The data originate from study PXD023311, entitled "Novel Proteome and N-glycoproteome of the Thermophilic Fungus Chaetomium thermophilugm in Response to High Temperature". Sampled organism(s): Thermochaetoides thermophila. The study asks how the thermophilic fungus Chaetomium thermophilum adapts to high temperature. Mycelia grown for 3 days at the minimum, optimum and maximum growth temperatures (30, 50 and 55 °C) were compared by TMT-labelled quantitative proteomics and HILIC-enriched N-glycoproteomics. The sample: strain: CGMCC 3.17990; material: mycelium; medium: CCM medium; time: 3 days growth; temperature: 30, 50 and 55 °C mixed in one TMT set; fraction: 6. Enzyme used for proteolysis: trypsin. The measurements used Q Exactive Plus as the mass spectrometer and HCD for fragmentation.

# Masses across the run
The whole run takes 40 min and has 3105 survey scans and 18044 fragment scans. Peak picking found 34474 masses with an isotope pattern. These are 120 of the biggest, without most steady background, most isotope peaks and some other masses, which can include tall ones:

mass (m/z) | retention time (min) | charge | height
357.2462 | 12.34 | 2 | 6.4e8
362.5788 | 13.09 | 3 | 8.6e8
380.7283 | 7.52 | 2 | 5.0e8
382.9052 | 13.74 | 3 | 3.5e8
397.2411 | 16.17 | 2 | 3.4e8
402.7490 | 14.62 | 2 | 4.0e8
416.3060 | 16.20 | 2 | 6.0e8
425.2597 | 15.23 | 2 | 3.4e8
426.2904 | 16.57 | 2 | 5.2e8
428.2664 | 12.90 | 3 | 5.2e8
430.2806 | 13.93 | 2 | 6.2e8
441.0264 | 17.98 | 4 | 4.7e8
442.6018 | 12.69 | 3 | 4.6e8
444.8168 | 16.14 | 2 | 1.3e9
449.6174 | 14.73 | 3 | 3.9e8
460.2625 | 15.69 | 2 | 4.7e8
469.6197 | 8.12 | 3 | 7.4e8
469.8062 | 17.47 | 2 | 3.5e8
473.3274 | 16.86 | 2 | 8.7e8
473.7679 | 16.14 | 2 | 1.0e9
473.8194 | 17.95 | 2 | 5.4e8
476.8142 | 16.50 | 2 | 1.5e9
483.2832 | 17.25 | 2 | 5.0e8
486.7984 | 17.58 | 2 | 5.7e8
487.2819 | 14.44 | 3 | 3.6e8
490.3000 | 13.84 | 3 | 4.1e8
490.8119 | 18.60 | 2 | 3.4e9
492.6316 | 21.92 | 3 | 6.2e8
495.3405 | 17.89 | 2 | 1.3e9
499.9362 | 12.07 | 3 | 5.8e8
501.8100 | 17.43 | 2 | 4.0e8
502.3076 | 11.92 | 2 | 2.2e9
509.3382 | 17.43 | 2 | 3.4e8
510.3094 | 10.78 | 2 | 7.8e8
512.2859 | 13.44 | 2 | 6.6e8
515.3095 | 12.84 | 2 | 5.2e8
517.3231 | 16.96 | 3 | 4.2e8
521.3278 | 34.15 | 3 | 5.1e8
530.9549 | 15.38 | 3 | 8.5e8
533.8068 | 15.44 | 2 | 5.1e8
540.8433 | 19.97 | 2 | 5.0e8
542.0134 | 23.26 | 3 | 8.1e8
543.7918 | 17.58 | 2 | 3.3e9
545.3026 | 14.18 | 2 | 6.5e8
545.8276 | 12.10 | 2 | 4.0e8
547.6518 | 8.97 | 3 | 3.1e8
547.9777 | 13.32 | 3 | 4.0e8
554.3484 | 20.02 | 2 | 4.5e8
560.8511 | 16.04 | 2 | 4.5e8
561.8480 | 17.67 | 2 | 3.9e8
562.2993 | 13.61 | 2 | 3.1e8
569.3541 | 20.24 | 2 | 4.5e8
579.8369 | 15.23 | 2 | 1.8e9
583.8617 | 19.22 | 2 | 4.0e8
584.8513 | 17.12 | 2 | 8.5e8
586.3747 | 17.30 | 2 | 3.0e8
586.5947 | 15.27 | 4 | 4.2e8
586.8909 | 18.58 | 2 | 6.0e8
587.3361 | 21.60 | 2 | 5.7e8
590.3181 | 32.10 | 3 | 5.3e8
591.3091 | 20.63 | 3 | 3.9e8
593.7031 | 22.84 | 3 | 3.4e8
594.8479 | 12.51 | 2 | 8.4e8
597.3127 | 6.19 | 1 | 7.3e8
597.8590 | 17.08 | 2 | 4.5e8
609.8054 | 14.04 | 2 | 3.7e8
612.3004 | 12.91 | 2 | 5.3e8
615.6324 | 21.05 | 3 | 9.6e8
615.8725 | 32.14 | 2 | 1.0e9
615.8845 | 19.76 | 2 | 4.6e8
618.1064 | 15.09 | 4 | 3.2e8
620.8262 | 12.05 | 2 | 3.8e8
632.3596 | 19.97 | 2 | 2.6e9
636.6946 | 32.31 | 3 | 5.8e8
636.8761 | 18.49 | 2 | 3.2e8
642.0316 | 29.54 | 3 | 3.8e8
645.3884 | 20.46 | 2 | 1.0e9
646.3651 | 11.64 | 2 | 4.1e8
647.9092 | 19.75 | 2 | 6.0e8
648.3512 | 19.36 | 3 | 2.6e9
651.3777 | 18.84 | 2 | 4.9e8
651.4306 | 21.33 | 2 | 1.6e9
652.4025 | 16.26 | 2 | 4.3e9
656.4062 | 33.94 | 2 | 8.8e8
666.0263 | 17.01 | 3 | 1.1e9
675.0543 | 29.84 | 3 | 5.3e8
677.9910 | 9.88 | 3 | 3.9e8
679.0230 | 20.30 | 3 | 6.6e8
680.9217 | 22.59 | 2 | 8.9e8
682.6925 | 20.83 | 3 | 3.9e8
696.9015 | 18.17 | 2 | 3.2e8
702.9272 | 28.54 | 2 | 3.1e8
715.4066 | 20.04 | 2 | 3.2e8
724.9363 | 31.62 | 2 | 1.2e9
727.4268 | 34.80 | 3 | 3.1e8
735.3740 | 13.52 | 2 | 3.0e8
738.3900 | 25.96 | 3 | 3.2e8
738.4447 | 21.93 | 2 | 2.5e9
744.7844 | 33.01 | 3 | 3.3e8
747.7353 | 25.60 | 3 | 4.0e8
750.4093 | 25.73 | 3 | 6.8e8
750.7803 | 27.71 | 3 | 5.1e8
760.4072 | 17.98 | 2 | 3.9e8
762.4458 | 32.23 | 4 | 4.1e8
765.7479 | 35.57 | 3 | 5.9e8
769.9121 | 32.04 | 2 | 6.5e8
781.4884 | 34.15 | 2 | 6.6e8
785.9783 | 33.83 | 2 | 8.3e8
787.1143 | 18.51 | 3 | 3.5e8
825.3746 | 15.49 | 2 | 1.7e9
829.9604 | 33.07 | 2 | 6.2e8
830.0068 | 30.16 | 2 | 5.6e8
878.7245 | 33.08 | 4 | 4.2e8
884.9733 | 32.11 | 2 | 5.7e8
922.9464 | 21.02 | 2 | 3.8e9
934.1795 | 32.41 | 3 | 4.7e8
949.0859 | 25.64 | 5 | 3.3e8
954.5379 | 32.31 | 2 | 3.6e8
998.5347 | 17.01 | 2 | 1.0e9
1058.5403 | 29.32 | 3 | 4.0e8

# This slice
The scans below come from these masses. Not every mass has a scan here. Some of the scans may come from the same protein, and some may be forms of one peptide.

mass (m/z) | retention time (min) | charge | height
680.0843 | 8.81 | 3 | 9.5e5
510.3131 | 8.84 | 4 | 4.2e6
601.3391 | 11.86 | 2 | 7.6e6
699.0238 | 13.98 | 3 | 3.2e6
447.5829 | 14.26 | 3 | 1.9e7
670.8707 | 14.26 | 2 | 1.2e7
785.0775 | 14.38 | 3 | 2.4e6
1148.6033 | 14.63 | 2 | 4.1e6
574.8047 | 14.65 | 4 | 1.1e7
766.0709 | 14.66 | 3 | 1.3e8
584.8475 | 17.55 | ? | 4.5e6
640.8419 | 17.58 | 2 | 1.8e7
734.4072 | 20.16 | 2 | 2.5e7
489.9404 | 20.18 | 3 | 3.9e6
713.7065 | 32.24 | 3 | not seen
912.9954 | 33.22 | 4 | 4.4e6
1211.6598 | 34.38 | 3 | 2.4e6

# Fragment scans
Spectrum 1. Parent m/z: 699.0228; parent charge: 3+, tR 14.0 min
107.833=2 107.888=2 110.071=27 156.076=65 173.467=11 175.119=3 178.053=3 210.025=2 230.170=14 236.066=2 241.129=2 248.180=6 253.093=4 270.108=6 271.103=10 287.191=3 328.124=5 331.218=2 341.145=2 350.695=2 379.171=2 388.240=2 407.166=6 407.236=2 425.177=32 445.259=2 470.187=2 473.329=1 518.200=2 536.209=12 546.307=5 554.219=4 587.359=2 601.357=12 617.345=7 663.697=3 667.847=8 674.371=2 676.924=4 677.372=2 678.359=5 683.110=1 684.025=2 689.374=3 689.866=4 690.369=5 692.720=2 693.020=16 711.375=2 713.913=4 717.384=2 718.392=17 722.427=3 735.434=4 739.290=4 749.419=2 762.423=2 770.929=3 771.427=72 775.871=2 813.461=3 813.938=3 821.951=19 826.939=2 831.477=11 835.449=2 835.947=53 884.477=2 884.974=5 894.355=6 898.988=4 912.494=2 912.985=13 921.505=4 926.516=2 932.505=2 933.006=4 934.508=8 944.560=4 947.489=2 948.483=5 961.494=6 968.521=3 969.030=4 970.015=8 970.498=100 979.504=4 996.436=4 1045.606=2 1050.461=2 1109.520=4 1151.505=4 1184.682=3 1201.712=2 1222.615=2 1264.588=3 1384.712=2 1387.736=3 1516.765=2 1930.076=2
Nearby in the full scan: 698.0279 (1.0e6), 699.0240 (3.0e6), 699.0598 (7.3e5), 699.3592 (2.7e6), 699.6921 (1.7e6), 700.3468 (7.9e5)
Call: [TMT6plex]-GTGTATILTRPQDEPGDH (prob. 99%)
Assignments: b17^2 970.498, b13^2 771.427, y1 156.076, b14^2 835.947, y4 425.177, H immonium 110.071, b6 718.392, precursor-H2O^3 693.020, cleaved tag 230.170, b16^2 912.985, y5-H2O 536.209, b10^2 601.357, b7 831.477, y2 271.103, b5 617.345, y8 894.355, y4-H2O 407.166, int. PGD 270.108, b17-H2O^2 961.494, y3 328.124, b4 546.307, b8 944.560, y5 554.219, b12^2 713.913, y10 1151.505, y2-H2O 253.093, y11 1264.588, b10-NH3 1184.682, b1 287.191, b7-H2O 813.461, int. PQD 341.145, b3 445.259, b9 1045.606, b15^2 884.477, b2 388.240, y9 1050.461, int. PQDE 470.187, b13-H2O^2 762.423, b10 1201.712, b14-H2O^2 826.939

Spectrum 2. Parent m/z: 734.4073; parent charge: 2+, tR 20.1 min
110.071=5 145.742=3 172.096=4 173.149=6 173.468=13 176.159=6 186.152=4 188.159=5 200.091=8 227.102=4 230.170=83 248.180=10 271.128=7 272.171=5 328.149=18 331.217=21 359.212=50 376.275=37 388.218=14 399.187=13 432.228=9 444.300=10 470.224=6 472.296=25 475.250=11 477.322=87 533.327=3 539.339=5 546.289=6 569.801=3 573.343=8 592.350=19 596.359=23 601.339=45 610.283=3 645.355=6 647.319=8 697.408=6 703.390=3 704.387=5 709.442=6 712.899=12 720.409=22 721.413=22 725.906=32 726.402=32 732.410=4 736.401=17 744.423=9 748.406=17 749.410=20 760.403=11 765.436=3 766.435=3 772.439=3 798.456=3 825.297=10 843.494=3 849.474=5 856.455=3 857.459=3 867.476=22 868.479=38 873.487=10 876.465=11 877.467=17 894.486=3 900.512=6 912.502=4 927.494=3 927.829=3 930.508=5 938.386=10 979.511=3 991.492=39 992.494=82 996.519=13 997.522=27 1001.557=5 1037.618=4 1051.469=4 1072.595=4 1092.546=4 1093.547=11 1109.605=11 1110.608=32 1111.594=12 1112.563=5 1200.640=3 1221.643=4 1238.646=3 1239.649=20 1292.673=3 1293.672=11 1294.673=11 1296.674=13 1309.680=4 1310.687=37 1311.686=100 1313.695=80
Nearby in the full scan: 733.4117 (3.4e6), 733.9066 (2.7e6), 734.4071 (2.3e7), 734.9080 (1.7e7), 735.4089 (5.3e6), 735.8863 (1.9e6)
Call: [TMT6plex]-ELEFQDTK[TMT6plex] (prob. 99%)
Assignments: y2 477.322, cleaved tag 230.170, b1 359.212, b3 601.339, b6 991.492, y1 376.275, b2 472.296, y5 867.476, y4 720.409, a1 331.217, y3 592.350, b4 748.406, y6 996.519, b5 876.465, y7 1109.605, a2 444.300, a3 573.343, b7 1092.546

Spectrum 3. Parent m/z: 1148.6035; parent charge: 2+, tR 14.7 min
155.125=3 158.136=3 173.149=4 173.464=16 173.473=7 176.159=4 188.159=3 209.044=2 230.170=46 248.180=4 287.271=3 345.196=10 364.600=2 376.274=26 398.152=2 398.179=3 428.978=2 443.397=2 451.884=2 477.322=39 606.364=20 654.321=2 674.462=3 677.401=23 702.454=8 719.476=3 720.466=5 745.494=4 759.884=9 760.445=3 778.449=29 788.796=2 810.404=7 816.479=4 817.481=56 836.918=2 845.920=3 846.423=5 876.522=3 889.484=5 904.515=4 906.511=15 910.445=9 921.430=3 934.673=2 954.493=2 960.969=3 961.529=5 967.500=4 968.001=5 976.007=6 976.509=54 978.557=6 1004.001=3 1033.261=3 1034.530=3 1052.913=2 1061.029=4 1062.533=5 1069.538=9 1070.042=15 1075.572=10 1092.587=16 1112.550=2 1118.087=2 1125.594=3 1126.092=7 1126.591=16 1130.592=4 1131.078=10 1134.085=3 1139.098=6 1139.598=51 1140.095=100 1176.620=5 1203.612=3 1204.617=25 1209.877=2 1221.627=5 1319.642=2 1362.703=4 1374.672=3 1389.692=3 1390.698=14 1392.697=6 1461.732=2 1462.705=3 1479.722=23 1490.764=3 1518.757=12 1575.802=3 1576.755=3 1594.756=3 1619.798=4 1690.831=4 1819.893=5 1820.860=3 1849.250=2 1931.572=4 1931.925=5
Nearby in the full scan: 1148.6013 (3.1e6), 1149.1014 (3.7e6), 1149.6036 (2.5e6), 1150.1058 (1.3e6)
Call: [TMT6plex]-DK[TMT6plex]DSGNEWQTAETK[TMT6plex] (prob. 99%)
Assignments: precursor-NH3^2 1140.095, b3 817.481, y13^2 976.509, precursor-H2O^2 1139.598, cleaved tag 230.170, y2 477.322, y5 778.449, y1 376.274, b7 1204.617, y4 677.401, y11 1479.722, y3 606.364, y7 1092.587, y6 906.511, b8 1390.698, b9 1518.757, b6 1075.572, b1 345.196, b9^2 759.884, b12^2 910.445, b2 702.454, b10^2 810.404, y10 1392.697, b5 961.529, y13-NH3^2 968.001, a7 1176.620, y8 1221.627, b12 1819.893, b11^2 13C 846.423, y6-NH3 889.484, b4 904.515, b11 1690.831, y13-H2O^2 967.500, b10 1619.798, a8 1362.703, a4 876.522, b11^2 845.920, y12 1594.756, b13^2 960.969, y11-NH3 1462.705, y8-H2O 1203.612, a2 674.462, a9 1490.764, y10-H2O 1374.672, y12-H2O 1576.755, y5-H2O 760.445, b11-H2O^2 836.918

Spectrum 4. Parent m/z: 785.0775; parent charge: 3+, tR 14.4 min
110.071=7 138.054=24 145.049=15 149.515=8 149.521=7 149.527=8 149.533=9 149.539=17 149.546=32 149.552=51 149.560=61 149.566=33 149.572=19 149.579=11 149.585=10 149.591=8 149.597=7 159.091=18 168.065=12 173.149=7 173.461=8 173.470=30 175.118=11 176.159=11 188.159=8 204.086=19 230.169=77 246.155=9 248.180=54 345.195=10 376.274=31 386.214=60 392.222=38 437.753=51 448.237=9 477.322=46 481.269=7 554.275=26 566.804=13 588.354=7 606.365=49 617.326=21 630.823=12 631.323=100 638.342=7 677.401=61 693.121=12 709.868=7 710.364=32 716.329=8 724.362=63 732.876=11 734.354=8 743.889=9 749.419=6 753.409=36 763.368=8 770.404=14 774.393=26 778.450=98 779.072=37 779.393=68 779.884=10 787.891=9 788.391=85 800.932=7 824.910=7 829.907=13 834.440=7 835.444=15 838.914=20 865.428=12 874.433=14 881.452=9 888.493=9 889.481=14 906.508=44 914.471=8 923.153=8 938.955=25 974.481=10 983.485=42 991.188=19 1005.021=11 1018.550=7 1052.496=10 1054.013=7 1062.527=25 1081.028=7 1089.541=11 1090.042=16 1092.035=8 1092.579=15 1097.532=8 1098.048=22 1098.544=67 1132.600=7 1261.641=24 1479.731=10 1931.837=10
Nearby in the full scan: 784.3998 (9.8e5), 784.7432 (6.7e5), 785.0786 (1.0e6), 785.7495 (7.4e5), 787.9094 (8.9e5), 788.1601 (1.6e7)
Compared with scan 3, the neutral mass is about 57.02 Da heavier. Shared peaks include scan 3's y1, y2, y3, y4, y5, y6, y7 and y11. Moved by the same mass, divided by the ion's charge: scan 3's b5 to 1018.550, b6 to 1132.600, b7 to 1261.641, b9^2 to 788.391, b10^2 to 838.914.
Call: [TMT6plex]-DK[TMT6plex]D[Carbamidomethyl]SGNEWQTAETK[TMT6plex] (prob. 75%)
Assignments: b7^2 631.323, y5 778.450, b9^2 788.391, cleaved tag 230.169, b8^2 724.362, y4 677.401, b3^2 437.753, y3 606.365, y2 477.322, y6 906.508, precursor-H2O^3 779.072, y1 376.274, b12^2 938.955, b7 1261.641, b10^2 838.914, W immonium 159.091, y7 1092.579, y6-NH3 889.481, b11^2 874.433, b6^2 566.804, b10-H2O^2 829.907, b11-H2O^2 865.428, y13^2 1005.021, b1 345.195, b9-NH3^2 779.884, y11 1479.731, y6-H2O 888.493, b4^2 481.269, y3-H2O 588.354, b6 1132.600, b5 1018.550

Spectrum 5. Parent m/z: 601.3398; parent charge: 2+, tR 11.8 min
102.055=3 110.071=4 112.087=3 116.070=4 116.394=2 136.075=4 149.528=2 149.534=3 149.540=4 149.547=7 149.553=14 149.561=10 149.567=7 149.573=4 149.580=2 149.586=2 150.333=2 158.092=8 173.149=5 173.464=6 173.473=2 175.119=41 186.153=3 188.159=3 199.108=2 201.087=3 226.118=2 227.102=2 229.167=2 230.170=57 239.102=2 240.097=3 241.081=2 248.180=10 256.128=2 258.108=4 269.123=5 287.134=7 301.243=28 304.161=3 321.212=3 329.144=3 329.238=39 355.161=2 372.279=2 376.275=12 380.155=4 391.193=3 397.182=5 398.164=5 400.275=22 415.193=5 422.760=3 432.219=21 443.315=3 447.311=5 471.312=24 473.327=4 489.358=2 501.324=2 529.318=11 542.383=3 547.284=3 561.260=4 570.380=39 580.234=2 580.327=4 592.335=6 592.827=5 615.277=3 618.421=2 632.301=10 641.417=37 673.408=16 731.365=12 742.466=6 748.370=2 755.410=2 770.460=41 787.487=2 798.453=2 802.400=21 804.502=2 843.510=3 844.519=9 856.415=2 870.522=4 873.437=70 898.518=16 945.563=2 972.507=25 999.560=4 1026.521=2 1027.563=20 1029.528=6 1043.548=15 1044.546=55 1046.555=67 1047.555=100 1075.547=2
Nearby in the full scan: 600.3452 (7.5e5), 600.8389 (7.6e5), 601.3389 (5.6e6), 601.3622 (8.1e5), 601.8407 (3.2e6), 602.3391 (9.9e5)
Call: [TMT6plex]-VAAVAEQER (prob. 99%)
Assignments: y8 873.437, cleaved tag 230.170, y1 175.119, b6 770.460, b1 329.238, b4 570.380, b5 641.417, a1 301.243, b3 471.312, b2 400.275, y7 802.400, y3 432.219, b8 1027.563, b7 898.518, y6 731.365, y5 632.301, y1-NH3 158.092, y2-NH3 287.134, a6 742.466, precursor-H2O^2 592.335, precursor-NH3^2 592.827, y3-NH3 415.193, y4 561.260, int. EQ 258.108, a8 999.560, a7 870.522, int. EQ-H2O 240.097, R-NH3 immonium 112.087, int. AE 201.087, y2 304.161, y5-NH3 615.277, a3 443.315, a4 542.383, int. AEQ 329.144, E immonium 102.055, y8-NH3 856.415, a2 372.279

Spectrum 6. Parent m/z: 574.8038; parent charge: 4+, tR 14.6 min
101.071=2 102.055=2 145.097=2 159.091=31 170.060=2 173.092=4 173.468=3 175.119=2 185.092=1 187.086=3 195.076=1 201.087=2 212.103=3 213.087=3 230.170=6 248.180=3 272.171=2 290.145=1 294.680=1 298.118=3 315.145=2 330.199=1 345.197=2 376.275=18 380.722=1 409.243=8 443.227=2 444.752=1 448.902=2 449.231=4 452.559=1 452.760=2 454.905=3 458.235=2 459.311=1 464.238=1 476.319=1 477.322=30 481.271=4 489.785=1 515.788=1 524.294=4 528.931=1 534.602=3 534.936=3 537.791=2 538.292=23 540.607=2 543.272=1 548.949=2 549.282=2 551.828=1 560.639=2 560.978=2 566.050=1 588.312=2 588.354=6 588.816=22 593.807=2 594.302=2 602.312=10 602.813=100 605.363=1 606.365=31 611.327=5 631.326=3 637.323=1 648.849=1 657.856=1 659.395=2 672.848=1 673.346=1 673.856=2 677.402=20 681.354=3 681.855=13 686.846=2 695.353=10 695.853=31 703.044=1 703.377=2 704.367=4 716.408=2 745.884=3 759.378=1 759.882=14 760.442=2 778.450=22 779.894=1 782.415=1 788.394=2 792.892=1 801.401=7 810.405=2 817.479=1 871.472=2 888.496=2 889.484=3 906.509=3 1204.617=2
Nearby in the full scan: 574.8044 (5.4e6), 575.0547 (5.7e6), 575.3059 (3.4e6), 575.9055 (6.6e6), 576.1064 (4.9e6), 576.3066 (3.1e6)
Same neutral mass as scan 3, in a different charge state and at about the same time. The peaks in common include scan 3's b9^2, b10^2, y1, y2, y3, y4, y5 and y6.
Call: [TMT6plex]-DK[TMT6plex]DSGNEWQTAETK[TMT6plex] (prob. 99%)
Assignments: b7^2 602.813, y3 606.365, b8^2 695.853, W immonium 159.091, y2 477.322, b6^2 538.292, y5 778.450, y4 677.402, y1 376.275, b9^2 759.882, y8-H2O^2 602.312, b3^2 409.243, b10-H2O^2 801.401, cleaved tag 230.170, y3-H2O 588.354, b5^2 481.271, int. TA 173.092, y6-NH3 889.484, y6 906.509, y5-H2O 760.442, int. TA-CO 145.097, b10^2 810.405, y4-H2O 659.395, b7-NH3^2 594.302, b8-H2O^2 686.846, E immonium 102.055, b7 1204.617, int. AE 201.087, y7-H2O^2 537.791, b4^2 452.760, b7-H2O^2 593.807, Q immonium 101.071, b1 345.197, y6-H2O 888.496, int. WQ 315.145, y4-H2O^2 330.199, y3-H2O^2 294.680, b3 817.479, y6-H2O^2 444.752, y5-H2O^2 380.722, y2-H2O 459.311

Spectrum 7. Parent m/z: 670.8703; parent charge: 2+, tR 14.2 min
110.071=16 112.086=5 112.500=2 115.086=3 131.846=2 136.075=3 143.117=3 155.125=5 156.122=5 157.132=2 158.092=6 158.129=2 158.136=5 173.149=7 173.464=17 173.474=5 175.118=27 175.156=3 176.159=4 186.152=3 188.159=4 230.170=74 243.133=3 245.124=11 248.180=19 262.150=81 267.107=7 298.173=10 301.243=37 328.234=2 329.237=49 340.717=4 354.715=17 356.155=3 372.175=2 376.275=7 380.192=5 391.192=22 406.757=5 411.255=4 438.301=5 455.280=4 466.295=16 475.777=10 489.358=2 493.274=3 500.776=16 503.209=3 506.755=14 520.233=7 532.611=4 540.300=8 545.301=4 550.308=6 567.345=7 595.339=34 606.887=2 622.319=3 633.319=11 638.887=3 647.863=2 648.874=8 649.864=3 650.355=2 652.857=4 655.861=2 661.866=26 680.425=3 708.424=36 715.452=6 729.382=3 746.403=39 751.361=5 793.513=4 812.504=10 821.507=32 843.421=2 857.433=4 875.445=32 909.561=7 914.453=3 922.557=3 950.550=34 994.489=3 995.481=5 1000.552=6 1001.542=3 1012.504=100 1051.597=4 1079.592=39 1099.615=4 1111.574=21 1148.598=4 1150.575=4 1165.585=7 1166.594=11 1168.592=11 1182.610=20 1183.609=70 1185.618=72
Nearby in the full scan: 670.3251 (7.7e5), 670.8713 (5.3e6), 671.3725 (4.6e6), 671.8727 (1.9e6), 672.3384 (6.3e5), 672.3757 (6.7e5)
Call: [TMT6plex]-VHELIEESR (prob. 99%)
Assignments: y8 1012.504, y2 262.150, cleaved tag 230.170, b1 329.237, y6 746.403, b7 1079.592, a1 301.243, b4 708.424, b3 595.339, b6 950.550, b5 821.507, y7 875.445, y1 175.118, precursor-H2O^2 661.866, y3 391.192, b4^2 354.715, H immonium 110.071, b2 466.295, y8^2 506.755, y2-NH3 245.124, y5 633.319, b6^2 475.777, b7^2 540.300, y4 520.233, int. HE 267.107, a3 567.345, y1-NH3 158.092, y8-NH3 995.481, R-NH3 immonium 112.086, a2 438.301, int. HEL 380.192, a7 1051.597, y7-H2O 857.433, a5 793.513, b5^2 411.255, a6 922.557, y4-NH3 503.209, int. HELI 493.274, y8-H2O 994.489, y6-NH3 729.382, int. EL 243.133, a4 680.425, int. IEE 372.175

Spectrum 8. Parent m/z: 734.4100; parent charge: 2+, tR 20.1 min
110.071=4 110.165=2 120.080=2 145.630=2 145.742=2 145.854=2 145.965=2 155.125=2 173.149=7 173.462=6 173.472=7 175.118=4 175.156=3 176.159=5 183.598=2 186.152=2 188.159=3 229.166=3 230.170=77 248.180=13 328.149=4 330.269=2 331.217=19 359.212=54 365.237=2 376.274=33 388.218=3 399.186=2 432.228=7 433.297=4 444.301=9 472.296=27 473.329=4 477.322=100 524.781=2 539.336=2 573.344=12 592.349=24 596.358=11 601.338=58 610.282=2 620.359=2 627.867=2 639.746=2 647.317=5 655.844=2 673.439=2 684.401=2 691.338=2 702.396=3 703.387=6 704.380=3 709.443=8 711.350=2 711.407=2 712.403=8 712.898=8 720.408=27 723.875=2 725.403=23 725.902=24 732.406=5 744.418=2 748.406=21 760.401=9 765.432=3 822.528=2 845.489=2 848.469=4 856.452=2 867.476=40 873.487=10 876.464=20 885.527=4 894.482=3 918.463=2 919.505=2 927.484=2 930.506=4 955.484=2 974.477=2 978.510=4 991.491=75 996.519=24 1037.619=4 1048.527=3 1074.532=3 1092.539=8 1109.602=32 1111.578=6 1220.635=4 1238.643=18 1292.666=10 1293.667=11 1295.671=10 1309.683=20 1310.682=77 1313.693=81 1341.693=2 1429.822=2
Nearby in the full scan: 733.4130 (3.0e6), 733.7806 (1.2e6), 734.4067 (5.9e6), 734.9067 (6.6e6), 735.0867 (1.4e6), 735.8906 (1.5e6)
Same precursor as scan 2 and at about the same time. Shared peaks include scan 2's b7, y1, y2, y3, y4, y5, y6 and y7.
Call: [TMT6plex]-ELEFQDTK[TMT6plex] (prob. 99%)
Assignments: y2 477.322, cleaved tag 230.170, b6 991.491, b3 601.338, b1 359.212, y5 867.476, y1 376.274, y7 1109.602, y4 720.408, b2 472.296, precursor-H2O^2 13C 725.902, y3 592.349, y6 996.519, precursor-H2O^2 725.403, b4 748.406, b5 876.464, a1 331.217, a3 573.344, a2 444.301, b7 1092.539, y4-NH3 703.387, y6-H2O 978.510, a5 848.469, y4-H2O 702.396, b7-H2O 1074.532, F immonium 120.080

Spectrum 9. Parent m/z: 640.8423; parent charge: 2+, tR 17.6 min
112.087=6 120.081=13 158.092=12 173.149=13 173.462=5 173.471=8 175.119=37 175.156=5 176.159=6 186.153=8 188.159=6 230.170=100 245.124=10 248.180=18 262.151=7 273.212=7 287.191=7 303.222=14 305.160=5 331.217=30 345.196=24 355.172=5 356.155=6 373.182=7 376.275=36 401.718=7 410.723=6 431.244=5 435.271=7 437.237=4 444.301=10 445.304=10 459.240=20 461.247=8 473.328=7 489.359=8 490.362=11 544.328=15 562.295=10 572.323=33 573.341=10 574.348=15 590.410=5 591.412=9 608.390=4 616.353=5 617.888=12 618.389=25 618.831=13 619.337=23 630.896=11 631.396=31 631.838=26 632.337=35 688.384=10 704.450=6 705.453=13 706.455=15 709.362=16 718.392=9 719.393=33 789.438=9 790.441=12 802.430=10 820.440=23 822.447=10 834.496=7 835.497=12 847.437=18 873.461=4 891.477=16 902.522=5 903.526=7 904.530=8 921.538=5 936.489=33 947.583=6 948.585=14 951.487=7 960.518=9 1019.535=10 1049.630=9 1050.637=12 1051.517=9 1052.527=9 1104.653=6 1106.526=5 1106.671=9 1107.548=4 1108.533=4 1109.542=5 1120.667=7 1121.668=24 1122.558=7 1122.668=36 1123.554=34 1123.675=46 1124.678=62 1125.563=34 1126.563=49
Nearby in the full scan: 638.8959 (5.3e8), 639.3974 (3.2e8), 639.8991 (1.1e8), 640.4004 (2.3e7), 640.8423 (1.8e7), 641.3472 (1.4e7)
Call: [TMT6plex]-DNLFTAQSR (prob. 99%)
Assignments: cleaved tag 230.170, y1 175.119, precursor-H2O^2 13C 632.337, b3 572.323, y8 936.489, b4 719.393, precursor-H2O^2 631.838, b1 345.196, b5 820.440, b2 459.240, y6 709.362, b6 891.477, a3 544.328, F immonium 120.081, y1-NH3 158.092, y2-NH3 245.124, y5 562.295, b7 1019.535, b5-H2O 802.430, y7 822.447, y4 461.247, y2 262.151, y3-NH3 373.182, R-NH3 immonium 112.087, a2 431.244, b6-H2O 873.461

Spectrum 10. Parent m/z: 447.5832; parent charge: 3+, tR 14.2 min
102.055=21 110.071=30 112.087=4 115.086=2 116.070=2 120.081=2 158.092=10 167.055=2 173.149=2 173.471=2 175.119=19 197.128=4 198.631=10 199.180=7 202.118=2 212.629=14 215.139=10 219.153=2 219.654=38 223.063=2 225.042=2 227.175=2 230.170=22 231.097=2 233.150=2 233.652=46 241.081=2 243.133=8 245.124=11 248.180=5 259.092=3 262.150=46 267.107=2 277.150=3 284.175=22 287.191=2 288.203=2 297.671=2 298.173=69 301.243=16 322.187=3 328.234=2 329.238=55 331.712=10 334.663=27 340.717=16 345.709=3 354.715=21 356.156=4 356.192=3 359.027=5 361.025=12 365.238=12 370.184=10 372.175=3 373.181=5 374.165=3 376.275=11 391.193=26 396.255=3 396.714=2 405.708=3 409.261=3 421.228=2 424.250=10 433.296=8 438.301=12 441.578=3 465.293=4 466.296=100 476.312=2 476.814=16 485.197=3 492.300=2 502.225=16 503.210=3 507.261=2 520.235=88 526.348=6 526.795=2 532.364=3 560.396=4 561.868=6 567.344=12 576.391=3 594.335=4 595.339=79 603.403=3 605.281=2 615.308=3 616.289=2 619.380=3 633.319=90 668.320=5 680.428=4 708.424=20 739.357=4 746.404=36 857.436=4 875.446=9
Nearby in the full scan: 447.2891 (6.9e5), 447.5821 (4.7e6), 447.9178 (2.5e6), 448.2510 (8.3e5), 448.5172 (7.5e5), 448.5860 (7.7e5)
The same neutral mass as scan 7, in a different charge state and at about the same time. Shared peaks include scan 7's b4^2, y1, y2, y3, y4, y5, y6 and y7.
Call: [TMT6plex]-VHELIEESR (prob. 99%)
Assignments: b2 466.296, y5 633.319, y4 520.235, b3 595.339, b3^2 298.173, b1 329.238, b2^2 233.652, y2 262.150, y6 746.404, H immonium 110.071, y3 391.193, cleaved tag 230.170, b4^2 354.715, E immonium 102.055, b4 708.424, y1 175.119, a1 301.243, y4-H2O 502.225, a2 438.301, a3 567.344, y2-NH3 245.124, int. EL-CO 215.139, y1-NH3 158.092, y7 875.446, int. EL 243.133, int. LI-CO 199.180, y3-H2O 373.181, y7-H2O 857.436, a4 680.428, R-NH3 immonium 112.087, y3-NH3 374.165, precursor-H2O^3 441.578, int. EE 259.092, y4-NH3 503.210, int. IEE 372.175, b4-H2O^2 345.709, y5-H2O 615.308, int. EE-H2O 241.081, int. HE 267.107, int. EE-CO 231.097, y5-NH3 616.289, int. LI 227.175

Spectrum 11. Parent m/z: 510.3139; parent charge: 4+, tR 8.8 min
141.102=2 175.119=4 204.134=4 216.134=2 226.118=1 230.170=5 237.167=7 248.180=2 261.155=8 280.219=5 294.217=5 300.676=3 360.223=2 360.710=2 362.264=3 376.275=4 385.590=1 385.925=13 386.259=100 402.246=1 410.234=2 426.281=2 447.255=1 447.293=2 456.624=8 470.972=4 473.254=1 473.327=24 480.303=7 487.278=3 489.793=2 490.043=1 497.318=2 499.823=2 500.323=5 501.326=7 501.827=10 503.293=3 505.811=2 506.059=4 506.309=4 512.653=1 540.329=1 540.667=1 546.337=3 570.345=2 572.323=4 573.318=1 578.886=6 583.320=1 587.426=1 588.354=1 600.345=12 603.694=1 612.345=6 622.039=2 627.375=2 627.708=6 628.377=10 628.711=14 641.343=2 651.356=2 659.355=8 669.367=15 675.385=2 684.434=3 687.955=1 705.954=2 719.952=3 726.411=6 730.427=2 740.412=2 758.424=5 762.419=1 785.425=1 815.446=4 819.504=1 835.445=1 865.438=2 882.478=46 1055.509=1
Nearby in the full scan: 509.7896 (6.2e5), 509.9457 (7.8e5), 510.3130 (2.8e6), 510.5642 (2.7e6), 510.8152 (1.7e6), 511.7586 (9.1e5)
Call: [TMT6plex]-K[TMT6plex]PK[TMT6plex]DPNAPTVQR (prob. 99%)
Assignments: b4^3 386.259, y8 882.478, y10-NH3^2 669.367, y5 600.345, b6^3 456.624, b7^3 480.303, y11^2 726.411, b4^2 578.886, cleaved tag 230.170, b1^2 294.217, precursor-NH3^4 506.059, y1 175.119, precursor-NH3^4 13C 506.309, y4 503.293, b6^2 684.434, b9^3 546.337, y5^2 300.676, b7^2 719.952, int. PK[TMT6plex]D 570.345, precursor-H2O^4 505.811, y3 402.246, b8^3 512.653, y7 785.425, b1 587.426, y5-NH3 583.320

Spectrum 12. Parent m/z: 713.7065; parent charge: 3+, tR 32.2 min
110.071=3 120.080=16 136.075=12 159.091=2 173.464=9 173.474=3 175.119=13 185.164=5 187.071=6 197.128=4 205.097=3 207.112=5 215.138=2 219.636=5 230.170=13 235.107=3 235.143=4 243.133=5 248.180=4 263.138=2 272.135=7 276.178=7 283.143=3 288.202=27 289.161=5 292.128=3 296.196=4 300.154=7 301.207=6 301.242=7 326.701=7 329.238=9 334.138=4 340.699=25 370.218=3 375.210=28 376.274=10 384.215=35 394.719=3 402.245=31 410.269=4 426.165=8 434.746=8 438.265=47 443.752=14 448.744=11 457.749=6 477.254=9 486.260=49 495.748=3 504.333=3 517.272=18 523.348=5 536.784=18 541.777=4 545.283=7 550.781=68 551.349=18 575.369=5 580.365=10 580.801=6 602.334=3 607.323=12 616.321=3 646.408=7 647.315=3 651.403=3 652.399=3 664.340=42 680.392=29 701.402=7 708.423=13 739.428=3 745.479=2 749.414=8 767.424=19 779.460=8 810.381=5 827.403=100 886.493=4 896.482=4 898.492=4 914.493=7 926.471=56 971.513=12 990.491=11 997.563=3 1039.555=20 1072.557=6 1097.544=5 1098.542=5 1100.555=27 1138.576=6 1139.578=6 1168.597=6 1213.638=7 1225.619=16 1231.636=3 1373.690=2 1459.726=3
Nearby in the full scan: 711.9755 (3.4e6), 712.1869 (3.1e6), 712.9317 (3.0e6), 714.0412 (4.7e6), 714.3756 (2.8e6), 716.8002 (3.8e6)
Call: [TMT6plex]-AHLESFGELVYFDINR (prob. 99%)
Assignments: y6 827.403, b8^2 550.781, y7 926.471, b7^2 486.260, b2 438.265, y5 664.340, b5^2 384.215, y3 402.245, b4 680.392, b5-H2O^2 375.210, b8 1100.555, b4^2 340.699, y8 1039.555, b5 767.424, y4 517.272, b3 551.349, F immonium 120.080, y10 1225.619, cleaved tag 230.170, y1 175.119, b7 971.513, Y immonium 136.075, b9^2 607.323, b6-H2O^2 448.744, b7-H2O^2 477.254, int. YFD 426.165, b5-H2O 749.414, b3^2 276.178, y2-NH3 272.135, b6 914.493, int. GEL 300.154, b9 1213.638, y9 1168.597, int. GE 187.071, b1 301.207, a8 1072.557, b6^2 457.749, y2 289.161, int. LE 243.133, b2^2 219.636, y6-NH3 810.381, int. SF-CO 207.112, b8-H2O^2 541.777, int. FGE 334.138, a2 410.269, b6-H2O 896.482, int. VY-CO 235.143, a6 886.493, int. SF 235.107, a4 652.399, a5 739.428, H immonium 110.071, y5-NH3 647.315, int. SFG 292.128, int. FG 205.097, y12 1459.726, int. LE-CO 215.138, int. VY 263.138

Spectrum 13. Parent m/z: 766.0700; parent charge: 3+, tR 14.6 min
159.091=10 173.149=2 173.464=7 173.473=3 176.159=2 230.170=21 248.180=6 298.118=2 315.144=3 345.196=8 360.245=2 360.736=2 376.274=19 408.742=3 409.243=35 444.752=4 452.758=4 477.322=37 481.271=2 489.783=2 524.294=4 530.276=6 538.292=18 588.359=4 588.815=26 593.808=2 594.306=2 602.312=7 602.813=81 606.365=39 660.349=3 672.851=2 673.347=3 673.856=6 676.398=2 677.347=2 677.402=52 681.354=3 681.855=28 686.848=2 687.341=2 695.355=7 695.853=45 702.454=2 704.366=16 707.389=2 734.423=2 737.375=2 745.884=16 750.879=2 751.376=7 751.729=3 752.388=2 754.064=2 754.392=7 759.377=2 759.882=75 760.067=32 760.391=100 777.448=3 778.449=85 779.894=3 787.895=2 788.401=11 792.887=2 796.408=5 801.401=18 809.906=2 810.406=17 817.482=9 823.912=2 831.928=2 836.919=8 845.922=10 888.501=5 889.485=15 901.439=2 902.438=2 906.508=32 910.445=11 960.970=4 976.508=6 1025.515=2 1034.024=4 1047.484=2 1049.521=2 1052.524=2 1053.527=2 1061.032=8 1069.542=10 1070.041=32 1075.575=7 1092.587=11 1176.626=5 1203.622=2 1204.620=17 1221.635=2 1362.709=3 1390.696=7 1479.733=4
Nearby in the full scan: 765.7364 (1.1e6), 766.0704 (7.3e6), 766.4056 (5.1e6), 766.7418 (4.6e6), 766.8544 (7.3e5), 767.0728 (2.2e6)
Same neutral mass as scan 6, in a different charge state and at about the same time. Recurring here: scan 6's b9^2, b10^2, y1, y2, y3, y4, y5 and y6.
Call: [TMT6plex]-DK[TMT6plex]DSGNEWQTAETK[TMT6plex] (prob. 99%)
Assignments: precursor-NH3^3 760.391, y5 778.449, b7^2 602.813, b9^2 759.882, y4 677.402, b8^2 695.853, y3 606.365, y2 477.322, b3^2 409.243, precursor-H2O^3 760.067, y6 906.508, cleaved tag 230.170, y1 376.274, b6^2 538.292, b10-H2O^2 801.401, b10^2 810.406, b7 1204.620, y6-NH3 889.485, b12^2 910.445, y7 1092.587, b11^2 845.922, W immonium 159.091, b3 817.482, b11-H2O^2 836.919, b1 345.196, b8 1390.696, b9-NH3^2 751.376, y8-H2O^2 602.312, b6 1075.575, y13^2 976.508, a7 1176.626, y6-H2O 888.501, y3-H2O 588.359, y6-H2O^2 444.752, y11 1479.733, b4^2 452.758, b13^2 960.970, a8 1362.709, int. WQ 315.144, b9-H2O^2 750.879, b8-NH3^2 687.341, b5^2 481.271, b8-H2O^2 686.848, y8-H2O 1203.622, b7-NH3^2 594.306, b12-H2O^2 901.439, y8 1221.635, b7-H2O^2 593.808, b2 702.454

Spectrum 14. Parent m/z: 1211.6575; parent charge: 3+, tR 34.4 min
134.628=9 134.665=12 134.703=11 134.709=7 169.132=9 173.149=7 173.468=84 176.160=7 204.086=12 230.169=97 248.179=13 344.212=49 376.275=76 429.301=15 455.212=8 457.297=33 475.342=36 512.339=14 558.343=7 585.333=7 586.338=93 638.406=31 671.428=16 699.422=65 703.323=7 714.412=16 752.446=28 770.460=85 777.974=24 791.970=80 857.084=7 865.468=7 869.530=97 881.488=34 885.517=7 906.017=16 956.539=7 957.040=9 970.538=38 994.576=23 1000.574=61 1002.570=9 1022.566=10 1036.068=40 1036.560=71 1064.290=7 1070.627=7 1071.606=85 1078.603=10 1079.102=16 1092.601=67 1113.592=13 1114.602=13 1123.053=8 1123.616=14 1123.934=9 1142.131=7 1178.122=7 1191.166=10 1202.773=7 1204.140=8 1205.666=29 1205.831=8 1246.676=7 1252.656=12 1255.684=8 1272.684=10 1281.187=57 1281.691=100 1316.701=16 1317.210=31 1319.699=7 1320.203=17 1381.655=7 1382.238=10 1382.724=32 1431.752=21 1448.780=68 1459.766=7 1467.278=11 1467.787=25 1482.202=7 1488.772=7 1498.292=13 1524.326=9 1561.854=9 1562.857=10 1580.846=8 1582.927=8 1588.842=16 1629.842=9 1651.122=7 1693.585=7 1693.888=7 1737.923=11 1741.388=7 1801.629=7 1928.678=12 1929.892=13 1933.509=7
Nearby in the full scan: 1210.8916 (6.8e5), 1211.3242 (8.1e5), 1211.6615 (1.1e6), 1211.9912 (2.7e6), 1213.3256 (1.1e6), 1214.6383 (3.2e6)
Call: [TMT6plex]-NIEIAVMAPGK[TMT6plex]PMEMLPVEEIENYVK[TMT6plex] picked at isotope +1 (prob. 99%)
Assignments: y18^2 13C 1281.691, b6 869.530, cleaved tag 230.169, b3 586.338, b8 1071.606, b5 770.460, b11^2 791.970, y1 376.275, y10 1448.780, b16^2 1092.601, b4 699.422, b7 1000.574, y18^2 1281.187, b1 344.212, b15^2 1036.068, b14^2 970.538, y2 475.342, y5 881.488, b2 457.297, y3 638.406, y19^2 13C 1317.210, y4 752.446, y22^2 13C 1467.787, y6 994.576, y21^2 1431.752, b20^2 13C 1320.203, a4 671.428, b13^2 906.017, y19^2 1316.701, a2 429.301, int. PGK[TMT6plex] 512.339, y7 1123.616, y8 1252.656, y22^2 1467.278, y11 13C 1562.857, y18-NH3^2 1272.684, y20^2 1382.238, y11 1561.854, int. PVEE 455.212, b11 1582.927, y16^2 1204.140, a3 558.343, b20^2 1319.699, b19-NH3^2 1246.676, b23-H2O^2 1488.772

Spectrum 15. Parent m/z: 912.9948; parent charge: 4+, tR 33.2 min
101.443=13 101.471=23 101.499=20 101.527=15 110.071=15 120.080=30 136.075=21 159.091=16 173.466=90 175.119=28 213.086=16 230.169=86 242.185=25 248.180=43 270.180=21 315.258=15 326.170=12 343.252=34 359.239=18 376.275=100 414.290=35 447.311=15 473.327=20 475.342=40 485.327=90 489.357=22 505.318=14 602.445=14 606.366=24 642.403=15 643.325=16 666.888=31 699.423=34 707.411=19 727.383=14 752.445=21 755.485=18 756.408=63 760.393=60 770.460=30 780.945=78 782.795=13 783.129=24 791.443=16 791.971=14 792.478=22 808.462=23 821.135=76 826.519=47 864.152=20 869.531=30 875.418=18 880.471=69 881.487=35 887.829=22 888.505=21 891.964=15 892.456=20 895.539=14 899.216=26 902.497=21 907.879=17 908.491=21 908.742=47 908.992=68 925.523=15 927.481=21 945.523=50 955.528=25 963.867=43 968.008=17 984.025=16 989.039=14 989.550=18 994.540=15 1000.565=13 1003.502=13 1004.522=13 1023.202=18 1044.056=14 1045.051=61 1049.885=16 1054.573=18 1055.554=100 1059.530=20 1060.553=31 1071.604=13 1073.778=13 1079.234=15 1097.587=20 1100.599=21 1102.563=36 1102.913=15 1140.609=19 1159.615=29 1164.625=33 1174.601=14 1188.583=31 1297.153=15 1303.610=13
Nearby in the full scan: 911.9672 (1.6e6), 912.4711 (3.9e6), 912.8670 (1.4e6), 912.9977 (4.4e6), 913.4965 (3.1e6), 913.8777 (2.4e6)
Call: [TMT6plex]-NIEIAVMAPGK[TMT6plex]PMEM[Oxidation]LPVEEIENYVK[TMT6plex] picked at isotope +1 (prob. 45%); alternatively [TMT6plex]-NIEIAVMAPGK[TMT6plex]PM[Oxidation]EMLPVEEIENYVK[TMT6plex] picked at isotope +1 (prob. 40%)
Assignments (top candidate): y1 376.275, cleaved tag 230.169, precursor-NH3^4 13C2 908.992, precursor-NH3^4 13C 908.742, y2 475.342, y5 881.487, b4 699.423, b5 770.460, b6 869.531, b11^2 13C 792.478, y4 752.445, b16^2 1100.599, Y immonium 136.075, precursor-NH3^4 908.491, b17-NH3^2 1140.609, b8-NH3 1054.573, b15^2 1044.056, b11^2 791.971, b7 1000.565, b8 1071.604

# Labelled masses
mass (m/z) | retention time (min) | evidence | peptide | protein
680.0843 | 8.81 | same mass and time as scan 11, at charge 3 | [TMT6plex]-K[TMT6plex]PK[TMT6plex]DPNAPTVQR | Hpc2-related domain-containing protein (G0S2I1)
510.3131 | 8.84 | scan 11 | [TMT6plex]-K[TMT6plex]PK[TMT6plex]DPNAPTVQR | Hpc2-related domain-containing protein (G0S2I1)
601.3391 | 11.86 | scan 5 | [TMT6plex]-VAAVAEQER | Hpc2-related domain-containing protein (G0S2I1)
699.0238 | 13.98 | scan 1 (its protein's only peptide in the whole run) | [TMT6plex]-GTGTATILTRPQDEPGDH | Proteasome subunit alpha type (G0SHF6) (rests on one peptide)
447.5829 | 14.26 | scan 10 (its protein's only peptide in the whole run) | [TMT6plex]-VHELIEESR | SNAP receptor-like protein (G0S236) (rests on one peptide)
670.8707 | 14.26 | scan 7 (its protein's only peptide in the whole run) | [TMT6plex]-VHELIEESR | SNAP receptor-like protein (G0S236) (rests on one peptide)
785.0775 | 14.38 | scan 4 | [TMT6plex]-DK[TMT6plex]D[Carbamidomethyl]SGNEWQTAETK[TMT6plex] (uncertain) | Uncharacterized protein (G0S697), if the peptide is right
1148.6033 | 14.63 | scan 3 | [TMT6plex]-DK[TMT6plex]DSGNEWQTAETK[TMT6plex] | Uncharacterized protein (G0S697)
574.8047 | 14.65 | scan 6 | [TMT6plex]-DK[TMT6plex]DSGNEWQTAETK[TMT6plex] | Uncharacterized protein (G0S697)
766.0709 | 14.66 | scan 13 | [TMT6plex]-DK[TMT6plex]DSGNEWQTAETK[TMT6plex] | Uncharacterized protein (G0S697)
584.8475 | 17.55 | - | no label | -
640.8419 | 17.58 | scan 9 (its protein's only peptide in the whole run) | [TMT6plex]-DNLFTAQSR | Uncharacterized protein (G0SE67) (rests on one peptide)
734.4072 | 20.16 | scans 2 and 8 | [TMT6plex]-ELEFQDTK[TMT6plex] | Uncharacterized protein (G0S697)
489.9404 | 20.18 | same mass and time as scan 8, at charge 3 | [TMT6plex]-ELEFQDTK[TMT6plex] | Uncharacterized protein (G0S697)
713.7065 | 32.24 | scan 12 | [TMT6plex]-AHLESFGELVYFDINR | Uncharacterized protein (G0S697)
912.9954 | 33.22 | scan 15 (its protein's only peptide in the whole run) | [TMT6plex]-NIEIAVMAPGK[TMT6plex]PMEM[Oxidation]LPVEEIENYVK[TMT6plex] picked at isotope +1 (site uncertain) | Proteasome subunit alpha type (G0SHF6) (rests on one peptide)
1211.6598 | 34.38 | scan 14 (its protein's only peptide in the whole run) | [TMT6plex]-NIEIAVMAPGK[TMT6plex]PMEMLPVEEIENYVK[TMT6plex] picked at isotope +1 | Proteasome subunit alpha type (G0SHF6) (rests on one peptide)

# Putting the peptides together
- Scans 1, 14 and 15: 2 peptides of Proteasome subunit alpha type (CTHT_0069850, G0SHF6, Chaetomium thermophilum). These scans cover residues 207-232 and 252-269 of its 269 residues.
- Scans 2, 3, 6, 8, 12 and 13: 3 peptides of Uncharacterized protein (CTHT_0025970, G0S697, Chaetomium thermophilum). These scans cover residues 95-102, 371-384 and 418-433 of its 530 residues. Scan 4 may belong here too.
- Scans 5 and 11: 2 peptides of Hpc2-related domain-containing protein (CTHT_0017310, G0S2I1, Chaetomium thermophilum). These scans cover residues 103-114 and 365-373 of its 698 residues.